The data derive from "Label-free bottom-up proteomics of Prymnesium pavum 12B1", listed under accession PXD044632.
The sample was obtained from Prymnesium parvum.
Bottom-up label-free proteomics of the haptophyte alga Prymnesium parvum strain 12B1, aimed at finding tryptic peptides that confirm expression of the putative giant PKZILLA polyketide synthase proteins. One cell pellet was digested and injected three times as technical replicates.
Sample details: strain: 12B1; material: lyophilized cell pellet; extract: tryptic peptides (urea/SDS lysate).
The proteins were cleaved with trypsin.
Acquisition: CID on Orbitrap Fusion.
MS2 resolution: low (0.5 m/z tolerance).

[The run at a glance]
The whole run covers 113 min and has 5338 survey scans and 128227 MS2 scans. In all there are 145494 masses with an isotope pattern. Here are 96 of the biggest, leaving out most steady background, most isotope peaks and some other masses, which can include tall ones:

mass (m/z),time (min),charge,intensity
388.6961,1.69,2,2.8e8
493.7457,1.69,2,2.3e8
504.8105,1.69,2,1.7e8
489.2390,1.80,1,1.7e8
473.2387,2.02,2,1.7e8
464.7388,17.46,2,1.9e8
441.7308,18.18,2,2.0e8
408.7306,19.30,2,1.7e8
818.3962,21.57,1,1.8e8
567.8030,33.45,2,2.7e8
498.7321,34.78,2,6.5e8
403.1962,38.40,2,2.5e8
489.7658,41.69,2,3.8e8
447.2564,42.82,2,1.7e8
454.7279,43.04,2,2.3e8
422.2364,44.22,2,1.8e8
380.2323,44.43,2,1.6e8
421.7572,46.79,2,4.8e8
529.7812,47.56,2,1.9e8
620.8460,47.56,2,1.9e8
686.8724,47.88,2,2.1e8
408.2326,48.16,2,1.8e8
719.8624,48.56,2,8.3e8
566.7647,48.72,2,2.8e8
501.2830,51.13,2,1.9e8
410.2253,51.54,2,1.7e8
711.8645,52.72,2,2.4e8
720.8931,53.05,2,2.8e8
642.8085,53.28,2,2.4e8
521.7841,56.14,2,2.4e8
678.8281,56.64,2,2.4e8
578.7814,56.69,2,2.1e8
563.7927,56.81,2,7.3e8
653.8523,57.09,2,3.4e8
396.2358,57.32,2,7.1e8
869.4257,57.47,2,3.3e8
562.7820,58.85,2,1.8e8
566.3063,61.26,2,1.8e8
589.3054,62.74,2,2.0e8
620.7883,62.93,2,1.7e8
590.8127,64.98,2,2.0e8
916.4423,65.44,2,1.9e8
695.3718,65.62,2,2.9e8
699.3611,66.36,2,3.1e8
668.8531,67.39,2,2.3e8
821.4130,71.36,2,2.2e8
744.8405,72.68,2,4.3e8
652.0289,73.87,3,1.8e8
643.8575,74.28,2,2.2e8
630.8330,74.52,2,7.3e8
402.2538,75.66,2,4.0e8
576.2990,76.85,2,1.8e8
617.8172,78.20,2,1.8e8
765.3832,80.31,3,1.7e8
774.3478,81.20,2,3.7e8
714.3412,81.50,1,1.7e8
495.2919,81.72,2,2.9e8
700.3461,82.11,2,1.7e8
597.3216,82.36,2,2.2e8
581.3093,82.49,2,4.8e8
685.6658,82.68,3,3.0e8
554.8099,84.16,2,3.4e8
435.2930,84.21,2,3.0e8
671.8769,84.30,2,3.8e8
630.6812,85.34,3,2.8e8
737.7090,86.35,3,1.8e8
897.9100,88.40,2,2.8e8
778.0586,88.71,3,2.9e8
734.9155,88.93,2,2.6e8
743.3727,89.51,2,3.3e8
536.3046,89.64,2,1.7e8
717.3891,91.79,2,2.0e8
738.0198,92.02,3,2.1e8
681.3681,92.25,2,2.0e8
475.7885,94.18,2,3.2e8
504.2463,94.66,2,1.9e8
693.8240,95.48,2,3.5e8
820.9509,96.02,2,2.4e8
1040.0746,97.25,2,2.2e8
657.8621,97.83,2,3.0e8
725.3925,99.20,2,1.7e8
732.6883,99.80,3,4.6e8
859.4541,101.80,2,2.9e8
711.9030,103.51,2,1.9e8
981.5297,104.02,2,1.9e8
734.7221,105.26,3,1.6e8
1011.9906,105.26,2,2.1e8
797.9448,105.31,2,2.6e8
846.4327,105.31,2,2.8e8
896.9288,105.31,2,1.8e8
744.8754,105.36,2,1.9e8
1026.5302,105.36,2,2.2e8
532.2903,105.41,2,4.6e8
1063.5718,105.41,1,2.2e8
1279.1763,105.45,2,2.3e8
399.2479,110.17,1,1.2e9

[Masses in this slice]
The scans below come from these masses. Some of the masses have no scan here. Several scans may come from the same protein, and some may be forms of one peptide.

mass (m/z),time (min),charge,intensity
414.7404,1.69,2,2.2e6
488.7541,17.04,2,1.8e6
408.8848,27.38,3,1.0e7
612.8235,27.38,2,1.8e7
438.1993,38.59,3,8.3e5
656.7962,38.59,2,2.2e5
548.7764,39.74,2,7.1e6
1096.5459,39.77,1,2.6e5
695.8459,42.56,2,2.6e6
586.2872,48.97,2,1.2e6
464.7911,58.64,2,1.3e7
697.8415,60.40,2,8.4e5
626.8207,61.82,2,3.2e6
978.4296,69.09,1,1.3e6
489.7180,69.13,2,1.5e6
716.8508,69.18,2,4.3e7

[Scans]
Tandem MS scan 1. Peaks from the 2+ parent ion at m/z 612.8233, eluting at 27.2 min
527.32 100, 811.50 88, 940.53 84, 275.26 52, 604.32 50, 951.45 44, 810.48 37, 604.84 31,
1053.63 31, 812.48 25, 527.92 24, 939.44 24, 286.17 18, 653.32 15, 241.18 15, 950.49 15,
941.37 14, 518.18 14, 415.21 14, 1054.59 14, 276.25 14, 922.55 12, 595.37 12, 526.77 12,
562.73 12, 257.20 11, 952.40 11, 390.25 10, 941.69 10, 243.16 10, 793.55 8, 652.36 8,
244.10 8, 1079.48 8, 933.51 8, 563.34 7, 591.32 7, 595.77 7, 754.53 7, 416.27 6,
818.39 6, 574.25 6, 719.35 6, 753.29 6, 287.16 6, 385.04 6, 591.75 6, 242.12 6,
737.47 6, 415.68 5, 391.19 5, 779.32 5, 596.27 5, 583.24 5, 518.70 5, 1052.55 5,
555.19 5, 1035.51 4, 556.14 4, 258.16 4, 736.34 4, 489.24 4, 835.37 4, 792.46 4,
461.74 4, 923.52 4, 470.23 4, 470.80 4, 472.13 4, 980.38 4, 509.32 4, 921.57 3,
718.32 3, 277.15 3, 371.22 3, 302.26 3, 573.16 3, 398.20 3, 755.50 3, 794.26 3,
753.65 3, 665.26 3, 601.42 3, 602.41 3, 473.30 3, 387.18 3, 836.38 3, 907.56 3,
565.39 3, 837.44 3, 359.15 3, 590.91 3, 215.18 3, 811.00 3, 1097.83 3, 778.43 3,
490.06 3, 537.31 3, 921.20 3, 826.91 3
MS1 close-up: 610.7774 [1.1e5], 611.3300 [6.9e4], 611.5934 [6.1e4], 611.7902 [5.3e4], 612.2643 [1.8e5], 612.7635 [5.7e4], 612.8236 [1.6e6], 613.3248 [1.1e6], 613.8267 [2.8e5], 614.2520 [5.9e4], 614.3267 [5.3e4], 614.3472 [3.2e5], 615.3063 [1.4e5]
Explained peaks: 275.26: y2; 390.25: y3; 489.24: y4; 652.36: y5; 810.48: y7; 939.44: y8; 1052.55: y9; 526.77: y9++; 286.17: b3; 415.21: b4; 736.34: b7; 835.37: b8; 950.49: b9; 257.20: y2-H2O; 792.46: y7-H2O; 921.57: y8-H2O; 1035.51: y9-NH3; 718.32: b7-H2O; 387.18: a4; 922.55: y8-NH3 or a9; 604.32: prec-H2O++
Call: TAIEGTYVDKK
How sure: confident, 99%

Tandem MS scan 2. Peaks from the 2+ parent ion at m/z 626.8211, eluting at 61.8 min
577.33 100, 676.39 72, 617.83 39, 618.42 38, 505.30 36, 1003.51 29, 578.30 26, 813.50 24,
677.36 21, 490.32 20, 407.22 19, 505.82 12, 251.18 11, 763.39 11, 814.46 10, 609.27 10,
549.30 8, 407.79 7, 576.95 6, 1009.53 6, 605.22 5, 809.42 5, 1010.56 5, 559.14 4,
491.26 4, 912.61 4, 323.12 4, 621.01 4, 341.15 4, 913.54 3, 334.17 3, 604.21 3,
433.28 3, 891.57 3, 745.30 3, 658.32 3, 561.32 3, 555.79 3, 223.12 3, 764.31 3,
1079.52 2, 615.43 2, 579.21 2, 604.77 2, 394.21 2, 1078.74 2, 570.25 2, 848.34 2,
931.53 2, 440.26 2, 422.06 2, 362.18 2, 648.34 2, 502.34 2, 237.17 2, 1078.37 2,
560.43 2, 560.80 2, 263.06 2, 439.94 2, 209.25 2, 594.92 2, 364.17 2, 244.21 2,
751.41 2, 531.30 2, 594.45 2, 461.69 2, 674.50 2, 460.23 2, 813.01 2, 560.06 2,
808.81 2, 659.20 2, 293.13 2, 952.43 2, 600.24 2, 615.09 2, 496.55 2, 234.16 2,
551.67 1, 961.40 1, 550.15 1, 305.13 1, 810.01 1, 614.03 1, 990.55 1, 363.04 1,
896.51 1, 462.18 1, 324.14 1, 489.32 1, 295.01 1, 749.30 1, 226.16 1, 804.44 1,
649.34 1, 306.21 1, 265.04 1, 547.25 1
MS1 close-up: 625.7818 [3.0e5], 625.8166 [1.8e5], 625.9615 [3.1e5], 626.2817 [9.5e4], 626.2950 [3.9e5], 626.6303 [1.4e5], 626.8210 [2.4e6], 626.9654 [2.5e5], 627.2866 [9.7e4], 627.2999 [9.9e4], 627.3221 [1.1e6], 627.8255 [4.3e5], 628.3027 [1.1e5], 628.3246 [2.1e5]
Explained peaks: 490.32: y4; 577.33: y5; 676.39: y6; 813.50: y7; 407.22: y7++; 912.61: y8; 1009.53: y9; 505.30: y9++; 555.79: y10++; 341.15: b3; 440.26: b4; 763.39: b7; 931.53: b9; 323.12: b3-H2O; 745.30: b7-H2O; 549.30: a5; 648.34: a6; 617.83: prec-H2O++; 491.26: y4 isotope; 578.30: y5 isotope; 677.36: y6 isotope; 764.31: b7 isotope; 814.46: y7 isotope; 1010.56: y9 isotope
Call: [Formyl]-NTPVHVSPAFR
How sure: leaning, 75%
Not ruled out: something unlisted (doubtful, 25%)

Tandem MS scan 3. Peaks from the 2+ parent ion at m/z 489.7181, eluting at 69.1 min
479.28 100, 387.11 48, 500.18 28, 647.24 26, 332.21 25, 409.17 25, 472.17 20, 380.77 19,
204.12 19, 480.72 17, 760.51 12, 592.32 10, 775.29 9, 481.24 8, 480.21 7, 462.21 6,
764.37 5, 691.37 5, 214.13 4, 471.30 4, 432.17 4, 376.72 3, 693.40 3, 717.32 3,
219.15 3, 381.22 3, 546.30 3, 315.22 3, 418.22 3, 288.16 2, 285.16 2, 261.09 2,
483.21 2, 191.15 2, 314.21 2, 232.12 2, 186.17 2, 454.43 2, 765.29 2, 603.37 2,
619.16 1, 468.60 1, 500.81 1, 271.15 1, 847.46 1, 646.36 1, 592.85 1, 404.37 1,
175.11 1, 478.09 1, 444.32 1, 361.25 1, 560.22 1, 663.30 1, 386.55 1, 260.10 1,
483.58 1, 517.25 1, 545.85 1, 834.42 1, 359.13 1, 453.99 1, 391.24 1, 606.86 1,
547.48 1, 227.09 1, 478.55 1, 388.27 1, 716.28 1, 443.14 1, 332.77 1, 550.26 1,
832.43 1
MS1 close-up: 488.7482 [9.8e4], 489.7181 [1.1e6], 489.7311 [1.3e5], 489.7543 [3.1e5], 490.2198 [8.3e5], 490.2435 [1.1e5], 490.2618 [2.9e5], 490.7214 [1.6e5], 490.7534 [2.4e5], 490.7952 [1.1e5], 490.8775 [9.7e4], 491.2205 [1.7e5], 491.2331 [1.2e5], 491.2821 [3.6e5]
Explained peaks: 204.12: y2; 332.21: y3; 479.28: y4; 592.32: y5; 376.72: y6++; 387.11: b3; 500.18: b4; 647.24: b5; 775.29: b6; 315.22: y3-NH3; 462.21: y4-NH3; 472.17: a4; 480.72: prec-H2O++; 388.27: b3 isotope; 480.21: y4 isotope
Call: [Gln->pyro-Glu]-QDC[Carbamidomethyl]IFQGK
How sure: confident, 99%

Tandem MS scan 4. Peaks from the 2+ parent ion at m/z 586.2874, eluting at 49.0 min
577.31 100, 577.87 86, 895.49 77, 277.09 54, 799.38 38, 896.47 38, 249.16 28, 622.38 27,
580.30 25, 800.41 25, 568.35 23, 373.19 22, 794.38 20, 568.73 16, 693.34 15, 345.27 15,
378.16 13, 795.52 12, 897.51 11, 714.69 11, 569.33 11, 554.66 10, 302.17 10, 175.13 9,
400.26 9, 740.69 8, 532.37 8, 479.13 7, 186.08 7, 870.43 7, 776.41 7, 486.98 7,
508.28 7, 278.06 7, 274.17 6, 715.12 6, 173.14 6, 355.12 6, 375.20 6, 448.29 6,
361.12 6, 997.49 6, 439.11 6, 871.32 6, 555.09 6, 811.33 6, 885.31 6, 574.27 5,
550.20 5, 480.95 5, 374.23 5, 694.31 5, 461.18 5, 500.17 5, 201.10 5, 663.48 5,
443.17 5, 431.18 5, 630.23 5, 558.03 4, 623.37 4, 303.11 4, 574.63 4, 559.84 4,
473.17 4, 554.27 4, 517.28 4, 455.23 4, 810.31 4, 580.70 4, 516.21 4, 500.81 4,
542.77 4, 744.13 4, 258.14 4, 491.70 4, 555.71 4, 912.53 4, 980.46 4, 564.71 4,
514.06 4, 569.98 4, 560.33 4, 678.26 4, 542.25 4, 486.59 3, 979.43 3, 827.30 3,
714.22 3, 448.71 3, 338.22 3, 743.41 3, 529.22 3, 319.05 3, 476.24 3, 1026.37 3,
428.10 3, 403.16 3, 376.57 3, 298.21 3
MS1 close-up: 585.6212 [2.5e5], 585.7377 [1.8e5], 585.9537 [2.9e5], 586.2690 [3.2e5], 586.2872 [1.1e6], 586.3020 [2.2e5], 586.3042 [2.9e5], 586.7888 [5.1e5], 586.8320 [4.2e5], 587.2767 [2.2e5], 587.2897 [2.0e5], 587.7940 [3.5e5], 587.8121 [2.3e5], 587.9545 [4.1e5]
Explained peaks: 175.13: y1; 274.17: y2; 345.27: y3; 508.28: y4; 622.38: y5; 693.34: y6; 794.38: y7; 895.49: y8; 277.09: b2; 378.16: b3; 479.13: b4; 550.20: b5; 827.30: b7; 997.49: b9; 776.41: y7-H2O; 461.18: b4-H2O; 810.31: b7-NH3; 979.43: b9-H2O; 980.46: b9-NH3; 249.16: a2; 799.38: a7; 577.31: prec-H2O++; 623.37: y5 isotope; 694.31: y6 isotope; 795.52: y7 isotope; 896.47: y8 isotope
Call: FETTANYAVR
How sure: confident, 99%

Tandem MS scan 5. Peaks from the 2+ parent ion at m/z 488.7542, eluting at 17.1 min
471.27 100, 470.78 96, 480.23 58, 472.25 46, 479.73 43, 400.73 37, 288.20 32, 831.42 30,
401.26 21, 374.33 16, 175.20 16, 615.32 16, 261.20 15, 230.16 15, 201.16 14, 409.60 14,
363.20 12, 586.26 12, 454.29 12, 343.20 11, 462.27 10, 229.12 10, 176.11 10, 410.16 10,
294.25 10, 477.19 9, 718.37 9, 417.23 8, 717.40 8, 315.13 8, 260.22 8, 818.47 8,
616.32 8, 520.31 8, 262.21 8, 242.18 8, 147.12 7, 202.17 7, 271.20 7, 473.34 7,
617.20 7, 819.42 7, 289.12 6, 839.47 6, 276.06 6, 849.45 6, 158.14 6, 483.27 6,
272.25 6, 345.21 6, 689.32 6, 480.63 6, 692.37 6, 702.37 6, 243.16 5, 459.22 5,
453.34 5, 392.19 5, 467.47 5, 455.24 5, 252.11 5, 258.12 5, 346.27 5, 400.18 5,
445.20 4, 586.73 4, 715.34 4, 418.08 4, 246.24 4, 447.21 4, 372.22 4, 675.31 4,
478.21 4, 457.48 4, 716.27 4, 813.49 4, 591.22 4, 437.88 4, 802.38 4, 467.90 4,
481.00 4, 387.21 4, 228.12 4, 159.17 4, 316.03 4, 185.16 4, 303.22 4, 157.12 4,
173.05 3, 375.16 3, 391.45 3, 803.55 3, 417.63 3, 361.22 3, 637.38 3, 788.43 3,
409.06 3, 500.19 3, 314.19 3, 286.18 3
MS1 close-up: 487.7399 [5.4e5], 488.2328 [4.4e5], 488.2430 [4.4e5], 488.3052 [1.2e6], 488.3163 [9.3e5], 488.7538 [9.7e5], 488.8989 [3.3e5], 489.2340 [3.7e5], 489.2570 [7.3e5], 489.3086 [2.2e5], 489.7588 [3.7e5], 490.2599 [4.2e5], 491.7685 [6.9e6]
Explained peaks: 175.20: y1; 288.20: y2; 417.23: y3; 717.40: y6; 818.47: y7; 409.60: y7++; 260.22: b3; 361.22: b4; 689.32: b7; 802.38: b8; 242.18: b3-H2O; 343.20: b4-H2O; 471.27: b5-H2O or y4-NH3; 480.23: prec-H2O++
Call: ASTTQAELR
How sure: confident, 99%

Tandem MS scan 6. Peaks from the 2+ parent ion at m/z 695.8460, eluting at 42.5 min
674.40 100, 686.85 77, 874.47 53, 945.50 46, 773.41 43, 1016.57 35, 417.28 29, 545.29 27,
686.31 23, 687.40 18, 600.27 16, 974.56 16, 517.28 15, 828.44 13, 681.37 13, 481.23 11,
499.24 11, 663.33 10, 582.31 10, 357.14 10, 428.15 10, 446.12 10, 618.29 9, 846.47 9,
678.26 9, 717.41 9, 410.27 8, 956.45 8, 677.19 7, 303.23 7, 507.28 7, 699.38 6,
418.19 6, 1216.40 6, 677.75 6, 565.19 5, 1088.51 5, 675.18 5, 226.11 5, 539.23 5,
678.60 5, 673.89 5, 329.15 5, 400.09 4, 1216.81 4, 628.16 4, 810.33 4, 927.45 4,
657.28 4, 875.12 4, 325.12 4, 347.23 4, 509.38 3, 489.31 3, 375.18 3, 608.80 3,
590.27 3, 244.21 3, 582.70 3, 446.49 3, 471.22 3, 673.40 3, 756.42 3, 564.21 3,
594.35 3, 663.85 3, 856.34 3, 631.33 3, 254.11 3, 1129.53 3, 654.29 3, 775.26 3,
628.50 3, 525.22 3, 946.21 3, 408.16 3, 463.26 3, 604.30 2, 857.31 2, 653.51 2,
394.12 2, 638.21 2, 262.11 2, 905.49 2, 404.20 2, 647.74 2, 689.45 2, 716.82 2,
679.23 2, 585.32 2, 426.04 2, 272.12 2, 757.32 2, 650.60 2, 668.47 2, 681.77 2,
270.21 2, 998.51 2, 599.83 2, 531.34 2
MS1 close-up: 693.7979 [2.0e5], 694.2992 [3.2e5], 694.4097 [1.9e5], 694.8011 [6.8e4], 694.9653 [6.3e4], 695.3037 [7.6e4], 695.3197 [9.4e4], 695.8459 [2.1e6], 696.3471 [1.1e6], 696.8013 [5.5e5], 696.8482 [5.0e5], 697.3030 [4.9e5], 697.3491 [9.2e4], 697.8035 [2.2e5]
Explained peaks: 303.23: y2; 417.28: y3; 545.29: y4; 674.40: y5; 773.41: y6; 874.47: y7; 945.50: y8; 1016.57: y9; 1129.53: y10; 262.11: b3; 375.18: b4; 446.12: b5; 517.28: b6; 618.29: b7; 717.41: b8; 846.47: b9; 974.56: b10; 1088.51: b11; 657.28: y5-NH3; 756.42: y6-NH3; 927.45: y8-H2O; 998.51: y9-H2O; 244.21: b3-H2O; 357.14: b4-H2O; 428.15: b5-H2O; 499.24: b6-H2O; 600.27: b7-H2O; 699.38: b8-H2O; 828.44: b9-H2O; 956.45: b10-H2O; 347.23: a4; 489.31: a6; 689.45: a8; 686.85: prec-H2O++
Call: SSSIAATVEQNQR
How sure: confident, 99%

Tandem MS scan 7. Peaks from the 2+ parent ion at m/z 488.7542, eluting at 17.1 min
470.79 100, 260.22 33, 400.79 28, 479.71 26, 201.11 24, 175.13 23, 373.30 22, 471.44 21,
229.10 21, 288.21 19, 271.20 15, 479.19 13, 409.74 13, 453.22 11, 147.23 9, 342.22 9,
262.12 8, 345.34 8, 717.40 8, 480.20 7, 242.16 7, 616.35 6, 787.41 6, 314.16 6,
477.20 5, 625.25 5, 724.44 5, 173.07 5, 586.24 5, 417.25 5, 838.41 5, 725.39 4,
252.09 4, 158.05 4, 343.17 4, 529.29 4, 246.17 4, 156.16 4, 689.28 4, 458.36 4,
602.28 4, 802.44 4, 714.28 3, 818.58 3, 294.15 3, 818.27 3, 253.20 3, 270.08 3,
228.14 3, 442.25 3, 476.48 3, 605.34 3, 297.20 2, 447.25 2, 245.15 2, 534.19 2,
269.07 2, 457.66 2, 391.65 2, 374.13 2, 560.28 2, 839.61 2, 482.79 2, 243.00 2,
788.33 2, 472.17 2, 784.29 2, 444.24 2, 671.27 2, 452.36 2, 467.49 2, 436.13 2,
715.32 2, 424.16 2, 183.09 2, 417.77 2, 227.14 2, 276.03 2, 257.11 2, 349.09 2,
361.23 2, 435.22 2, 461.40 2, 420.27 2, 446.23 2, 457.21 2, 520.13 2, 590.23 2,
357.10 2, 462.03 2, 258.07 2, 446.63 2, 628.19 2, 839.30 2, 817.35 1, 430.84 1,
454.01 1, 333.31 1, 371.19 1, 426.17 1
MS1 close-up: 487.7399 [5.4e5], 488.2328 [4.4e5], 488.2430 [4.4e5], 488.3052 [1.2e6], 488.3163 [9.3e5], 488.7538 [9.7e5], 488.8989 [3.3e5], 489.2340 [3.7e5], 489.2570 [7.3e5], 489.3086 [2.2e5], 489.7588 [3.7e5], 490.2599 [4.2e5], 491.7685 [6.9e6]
Same precursor as scan 5 and at about the same time. Recurring here: that scan's b3, b7, b8, y1, y2, y3, y6 and y7++.
Explained peaks: 175.13: y1; 288.21: y2; 417.25: y3; 616.35: y5; 717.40: y6; 409.74: y7++; 453.22: y8++; 260.22: b3; 560.28: b6; 689.28: b7; 802.44: b8; 271.20: y2-NH3; 400.79: y7-H2O++; 242.16: b3-H2O; 472.17: b5-NH3; 479.71: prec-H2O++
Call: ASTTQAELR
How sure: confident, 99%

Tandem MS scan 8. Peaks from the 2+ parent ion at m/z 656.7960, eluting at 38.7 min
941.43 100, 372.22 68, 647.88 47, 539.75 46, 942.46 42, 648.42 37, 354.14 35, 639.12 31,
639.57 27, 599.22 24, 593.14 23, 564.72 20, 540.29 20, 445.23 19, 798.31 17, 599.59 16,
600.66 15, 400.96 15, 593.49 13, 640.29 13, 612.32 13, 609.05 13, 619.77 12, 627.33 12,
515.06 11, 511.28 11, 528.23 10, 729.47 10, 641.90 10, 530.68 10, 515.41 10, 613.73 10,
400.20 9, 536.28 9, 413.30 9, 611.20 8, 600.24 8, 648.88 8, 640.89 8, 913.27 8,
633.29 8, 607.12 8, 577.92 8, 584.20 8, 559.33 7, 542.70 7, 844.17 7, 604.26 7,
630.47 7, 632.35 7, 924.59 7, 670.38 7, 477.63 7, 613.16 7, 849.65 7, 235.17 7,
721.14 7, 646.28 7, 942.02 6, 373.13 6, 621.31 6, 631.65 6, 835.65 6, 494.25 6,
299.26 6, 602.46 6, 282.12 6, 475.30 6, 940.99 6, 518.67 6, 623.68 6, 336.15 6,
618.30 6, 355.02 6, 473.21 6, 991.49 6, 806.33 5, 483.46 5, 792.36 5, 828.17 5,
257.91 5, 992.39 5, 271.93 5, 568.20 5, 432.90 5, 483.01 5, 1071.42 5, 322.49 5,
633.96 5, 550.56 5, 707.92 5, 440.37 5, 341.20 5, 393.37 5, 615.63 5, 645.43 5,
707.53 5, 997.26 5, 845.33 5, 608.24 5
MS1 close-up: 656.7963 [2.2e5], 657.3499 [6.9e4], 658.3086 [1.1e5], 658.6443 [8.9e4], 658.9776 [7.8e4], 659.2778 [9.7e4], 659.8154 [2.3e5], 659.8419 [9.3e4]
Explained peaks: 400.20: y3; 515.06: y4; 729.47: y6; 941.43: y8; 539.75: y9++; 235.17: b2; 372.22: b3; 584.20: b5; 798.31: b7; 913.27: b8; 612.32: y5-H2O; 354.14: b3-H2O; 647.88: prec-H2O++; 355.02: b3-H2O isotope; 373.13: b3 isotope
Call: SFHPDVDDRQP
How sure: confident, 99%

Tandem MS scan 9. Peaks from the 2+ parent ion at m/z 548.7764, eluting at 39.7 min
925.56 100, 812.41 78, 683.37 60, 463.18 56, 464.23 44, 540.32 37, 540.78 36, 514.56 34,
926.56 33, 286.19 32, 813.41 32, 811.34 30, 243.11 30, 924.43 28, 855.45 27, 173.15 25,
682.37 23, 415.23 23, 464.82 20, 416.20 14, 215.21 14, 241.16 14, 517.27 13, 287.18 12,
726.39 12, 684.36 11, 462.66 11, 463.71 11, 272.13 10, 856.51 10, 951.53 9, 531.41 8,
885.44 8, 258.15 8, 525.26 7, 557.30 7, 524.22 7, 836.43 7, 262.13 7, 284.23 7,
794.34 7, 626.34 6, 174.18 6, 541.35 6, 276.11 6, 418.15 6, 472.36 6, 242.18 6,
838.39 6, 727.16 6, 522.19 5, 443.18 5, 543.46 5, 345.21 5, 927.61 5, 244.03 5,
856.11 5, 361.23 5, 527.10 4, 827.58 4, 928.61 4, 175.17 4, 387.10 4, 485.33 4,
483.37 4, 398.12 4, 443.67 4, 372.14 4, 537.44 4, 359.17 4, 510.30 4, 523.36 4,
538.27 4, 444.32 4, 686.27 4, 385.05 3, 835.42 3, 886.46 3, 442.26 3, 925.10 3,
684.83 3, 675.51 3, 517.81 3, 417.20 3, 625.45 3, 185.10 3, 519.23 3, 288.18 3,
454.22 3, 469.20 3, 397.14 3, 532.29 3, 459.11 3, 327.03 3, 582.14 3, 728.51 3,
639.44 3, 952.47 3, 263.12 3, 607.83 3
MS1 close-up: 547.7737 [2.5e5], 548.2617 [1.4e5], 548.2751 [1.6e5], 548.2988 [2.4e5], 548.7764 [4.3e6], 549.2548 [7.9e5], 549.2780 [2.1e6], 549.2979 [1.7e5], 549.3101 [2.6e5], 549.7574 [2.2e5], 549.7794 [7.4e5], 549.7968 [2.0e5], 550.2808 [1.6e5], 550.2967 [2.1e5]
Compared with scan 1, the neutral mass is about 128.09 Da lighter. The peaks in common include that scan's b3, b4 and b8. Shifted by that mass: scan 1's y3 to 262.13 (y2 here), y4 to 361.23 (y3 here), y5 to 524.22 (y4 here), y7 to 682.37 (y6 here), y8 to 811.34 (y7 here).
Explained peaks: 262.13: y2; 361.23: y3; 524.22: y4; 682.37: y6; 811.34: y7; 924.43: y8; 463.18: y8++; 173.15: b2; 286.19: b3; 415.23: b4; 835.42: b8; 794.34: y7-NH3; 454.22: b5-H2O; 258.15: a3
Call: TAIEGTYVDK
How sure: confident, 99%

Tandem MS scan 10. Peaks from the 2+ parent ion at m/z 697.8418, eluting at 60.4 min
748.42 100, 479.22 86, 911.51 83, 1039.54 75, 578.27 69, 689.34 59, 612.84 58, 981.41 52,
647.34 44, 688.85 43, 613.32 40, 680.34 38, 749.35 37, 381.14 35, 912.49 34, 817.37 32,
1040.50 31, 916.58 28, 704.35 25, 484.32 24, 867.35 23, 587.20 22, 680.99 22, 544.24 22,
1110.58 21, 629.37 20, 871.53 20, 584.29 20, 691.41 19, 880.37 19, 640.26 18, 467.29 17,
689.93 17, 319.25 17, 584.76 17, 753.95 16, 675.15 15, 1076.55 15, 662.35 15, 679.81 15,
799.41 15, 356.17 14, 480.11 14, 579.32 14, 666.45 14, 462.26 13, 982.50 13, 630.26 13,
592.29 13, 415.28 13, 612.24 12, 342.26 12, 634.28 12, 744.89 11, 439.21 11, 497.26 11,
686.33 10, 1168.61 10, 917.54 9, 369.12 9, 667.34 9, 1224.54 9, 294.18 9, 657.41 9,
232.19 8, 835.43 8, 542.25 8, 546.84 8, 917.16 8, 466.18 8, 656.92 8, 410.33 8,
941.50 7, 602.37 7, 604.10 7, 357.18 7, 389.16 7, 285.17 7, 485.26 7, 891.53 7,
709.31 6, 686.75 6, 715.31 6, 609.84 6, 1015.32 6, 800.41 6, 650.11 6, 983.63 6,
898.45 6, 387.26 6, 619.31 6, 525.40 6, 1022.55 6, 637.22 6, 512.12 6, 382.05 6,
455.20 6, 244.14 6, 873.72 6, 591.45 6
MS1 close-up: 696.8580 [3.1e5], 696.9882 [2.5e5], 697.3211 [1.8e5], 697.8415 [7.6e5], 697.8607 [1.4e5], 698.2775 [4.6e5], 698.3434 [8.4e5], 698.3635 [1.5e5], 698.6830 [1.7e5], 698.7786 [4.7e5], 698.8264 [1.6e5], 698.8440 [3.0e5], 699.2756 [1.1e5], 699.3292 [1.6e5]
Explained peaks: 232.19: y2; 319.25: y3; 479.22: y4; 578.27: y5; 691.41: y6; 748.42: y7; 911.51: y8; 982.50: y9; 1039.54: y10; 584.29: y11++; 1224.54: y12; 612.84: y12++; 662.35: y13++; 356.17: b4; 484.32: b6; 647.34: b7; 704.35: b8; 817.37: b9; 916.58: b10; 1076.55: b11; 462.26: y4-NH3; 1022.55: y10-NH3; 466.18: b6-H2O; 467.29: b6-NH3; 629.37: b7-H2O; 686.33: b8-H2O; 799.41: b9-H2O; 898.45: b10-H2O; 619.31: a7; 689.34: prec-H2O++; 480.11: y4 isotope; 485.26: b6 isotope; 579.32: y5 isotope; 749.35: y7 isotope; 912.49: y8 isotope; 983.63: y9 isotope; 1040.50: y10 isotope
Call: AVGQGAYGLVC[Carbamidomethyl]SGR
How sure: confident, 99%

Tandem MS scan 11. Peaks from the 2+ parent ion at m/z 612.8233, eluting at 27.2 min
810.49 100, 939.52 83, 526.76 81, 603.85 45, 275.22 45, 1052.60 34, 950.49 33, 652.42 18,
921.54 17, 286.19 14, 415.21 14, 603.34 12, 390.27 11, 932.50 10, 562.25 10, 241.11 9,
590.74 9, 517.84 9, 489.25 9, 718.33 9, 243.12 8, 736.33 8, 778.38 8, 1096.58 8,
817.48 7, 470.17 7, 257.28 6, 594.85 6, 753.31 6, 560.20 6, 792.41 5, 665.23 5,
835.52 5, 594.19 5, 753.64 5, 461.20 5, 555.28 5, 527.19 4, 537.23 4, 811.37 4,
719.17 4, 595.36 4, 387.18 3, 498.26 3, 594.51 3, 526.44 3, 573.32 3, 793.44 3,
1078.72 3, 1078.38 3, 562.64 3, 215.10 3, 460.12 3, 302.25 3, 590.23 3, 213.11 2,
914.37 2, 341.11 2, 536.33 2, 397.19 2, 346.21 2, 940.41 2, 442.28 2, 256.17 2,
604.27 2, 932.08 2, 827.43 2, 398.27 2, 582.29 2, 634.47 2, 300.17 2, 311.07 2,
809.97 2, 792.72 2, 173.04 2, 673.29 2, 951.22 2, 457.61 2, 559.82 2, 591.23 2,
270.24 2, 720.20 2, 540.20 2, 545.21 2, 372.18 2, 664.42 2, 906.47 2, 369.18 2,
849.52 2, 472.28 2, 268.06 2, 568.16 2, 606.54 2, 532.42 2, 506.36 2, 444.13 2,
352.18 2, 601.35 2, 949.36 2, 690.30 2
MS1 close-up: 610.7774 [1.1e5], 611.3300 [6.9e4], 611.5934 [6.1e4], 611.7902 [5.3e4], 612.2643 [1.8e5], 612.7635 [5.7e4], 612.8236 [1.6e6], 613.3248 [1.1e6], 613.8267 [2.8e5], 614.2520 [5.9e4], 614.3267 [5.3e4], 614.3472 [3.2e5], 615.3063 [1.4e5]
The same precursor as scan 1 and at about the same time. Recurring here: scan 1's y2, y3, y4, y5, y7, y8, y9 and y9++.
Explained peaks: 275.22: y2; 390.27: y3; 489.25: y4; 652.42: y5; 810.49: y7; 939.52: y8; 1052.60: y9; 526.76: y9++; 562.25: y10++; 286.19: b3; 415.21: b4; 573.32: b6; 835.52: b8; 950.49: b9; 1078.72: b10; 257.28: y2-H2O; 634.47: y5-H2O; 792.41: y7-H2O; 921.54: y8-H2O; 517.84: y9-H2O++; 555.28: b6-H2O; 718.33: b7-H2O; 817.48: b8-H2O; 932.50: b9-H2O; 387.18: a4; 603.85: prec-H2O++; 719.17: b7-H2O isotope; 811.37: y7 isotope; 940.41: y8 isotope
Call: TAIEGTYVDKK
How sure: confident, 99%

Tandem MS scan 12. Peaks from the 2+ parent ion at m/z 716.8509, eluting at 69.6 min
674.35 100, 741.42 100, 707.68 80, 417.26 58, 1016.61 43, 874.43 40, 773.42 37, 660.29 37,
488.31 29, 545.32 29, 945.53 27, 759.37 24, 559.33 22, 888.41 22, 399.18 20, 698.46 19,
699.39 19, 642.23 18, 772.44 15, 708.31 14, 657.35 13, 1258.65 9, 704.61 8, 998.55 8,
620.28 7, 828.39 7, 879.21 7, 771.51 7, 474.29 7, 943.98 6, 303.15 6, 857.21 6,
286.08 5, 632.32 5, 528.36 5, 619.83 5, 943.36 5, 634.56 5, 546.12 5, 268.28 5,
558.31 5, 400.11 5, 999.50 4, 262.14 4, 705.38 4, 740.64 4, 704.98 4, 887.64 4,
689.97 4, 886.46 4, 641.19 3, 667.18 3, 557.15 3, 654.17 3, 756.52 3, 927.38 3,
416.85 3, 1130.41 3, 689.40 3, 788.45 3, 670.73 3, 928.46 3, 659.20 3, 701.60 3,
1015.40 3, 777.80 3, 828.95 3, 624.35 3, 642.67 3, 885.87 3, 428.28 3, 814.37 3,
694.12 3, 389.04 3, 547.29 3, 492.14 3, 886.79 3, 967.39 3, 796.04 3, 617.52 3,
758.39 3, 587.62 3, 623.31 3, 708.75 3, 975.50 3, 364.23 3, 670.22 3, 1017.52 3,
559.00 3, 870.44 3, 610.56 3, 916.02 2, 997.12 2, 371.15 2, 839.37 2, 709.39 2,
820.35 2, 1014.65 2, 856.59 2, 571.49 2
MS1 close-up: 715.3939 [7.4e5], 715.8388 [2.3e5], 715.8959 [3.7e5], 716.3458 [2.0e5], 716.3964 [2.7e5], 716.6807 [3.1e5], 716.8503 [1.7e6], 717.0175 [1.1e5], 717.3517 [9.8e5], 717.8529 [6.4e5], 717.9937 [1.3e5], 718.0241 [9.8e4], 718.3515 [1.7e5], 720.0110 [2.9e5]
Against scan 6, this peptide measures about 42.01 Da heavier. Shared peaks include that scan's y2, y4, y5, y6, y7, y8 and y9. Moved by the same mass: scan 6's b5 to 488.31, b6 to 559.33, b7 to 660.29, b8 to 759.37, b9 to 888.41.
Explained peaks: 303.15: y2; 545.32: y4; 674.35: y5; 773.42: y6; 874.43: y7; 945.53: y8; 1016.61: y9; 488.31: b5; 559.33: b6; 660.29: b7; 759.37: b8; 888.41: b9; 1258.65: b12; 657.35: y5-NH3; 399.18: b4-H2O; 642.23: b7-H2O; 741.42: b8-H2O; 870.44: b9-H2O; 417.26: y3 or b4; 707.68: prec-H2O++; 400.11: b4-H2O isotope; 546.12: y4 isotope; 1017.52: y9 isotope
Call: [Acetyl]-SSSIAATVEQNQR
How sure: confident, 99%

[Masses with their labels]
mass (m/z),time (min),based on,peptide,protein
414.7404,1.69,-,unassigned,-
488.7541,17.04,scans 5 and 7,ASTTQAELR,Mitogen-activated protein kinase (A0AB34IWJ5)
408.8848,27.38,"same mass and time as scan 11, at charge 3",TAIEGTYVDKK,Small ribosomal subunit protein uS17 (A0AB34IKV7)
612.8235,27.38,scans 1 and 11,TAIEGTYVDKK,Small ribosomal subunit protein uS17 (A0AB34IKV7)
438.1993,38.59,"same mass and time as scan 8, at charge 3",SFHPDVDDRQP,Mitogen-activated protein kinase (A0AB34IWJ5)
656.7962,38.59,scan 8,SFHPDVDDRQP,Mitogen-activated protein kinase (A0AB34IWJ5)
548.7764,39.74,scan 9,TAIEGTYVDK,Small ribosomal subunit protein uS17 (A0AB34IKV7)
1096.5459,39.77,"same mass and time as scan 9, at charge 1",TAIEGTYVDK,Small ribosomal subunit protein uS17 (A0AB34IKV7)
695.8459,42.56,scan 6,SSSIAATVEQNQR,Small ribosomal subunit protein uS17 (A0AB34IKV7)
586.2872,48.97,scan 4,FETTANYAVR,Mitogen-activated protein kinase (A0AB34IWJ5)
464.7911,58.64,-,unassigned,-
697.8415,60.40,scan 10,AVGQGAYGLVC[Carbamidomethyl]SGR,Mitogen-activated protein kinase (A0AB34IWJ5)
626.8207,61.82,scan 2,[Formyl]-NTPVHVSPAFR (uncertain),"Small ribosomal subunit protein uS17 (A0AB34IKV7), if the peptide is right"
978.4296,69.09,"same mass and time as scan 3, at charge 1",[Gln->pyro-Glu]-QDC[Carbamidomethyl]IFQGK,Small ribosomal subunit protein uS17 (A0AB34IKV7)
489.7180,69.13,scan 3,[Gln->pyro-Glu]-QDC[Carbamidomethyl]IFQGK,Small ribosomal subunit protein uS17 (A0AB34IKV7)
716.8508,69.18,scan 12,[Acetyl]-SSSIAATVEQNQR,Small ribosomal subunit protein uS17 (A0AB34IKV7)

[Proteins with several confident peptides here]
- Scans 1, 3, 6, 9, 11 and 12: 4 peptides of Small ribosomal subunit protein uS17 (AB1Y20_013317, A0AB34IKV7). These scans cover residues 2-14, 19-26 and 55-65 of its 164 residues. Scan 2 may belong here too.
- Scans 4, 5, 7, 8 and 10: 4 peptides of Mitogen-activated protein kinase (AB1Y20_007228, A0AB34IWJ5). These scans cover residues 33-42, 44-57, 354-362 and 371-381 of its 381 residues.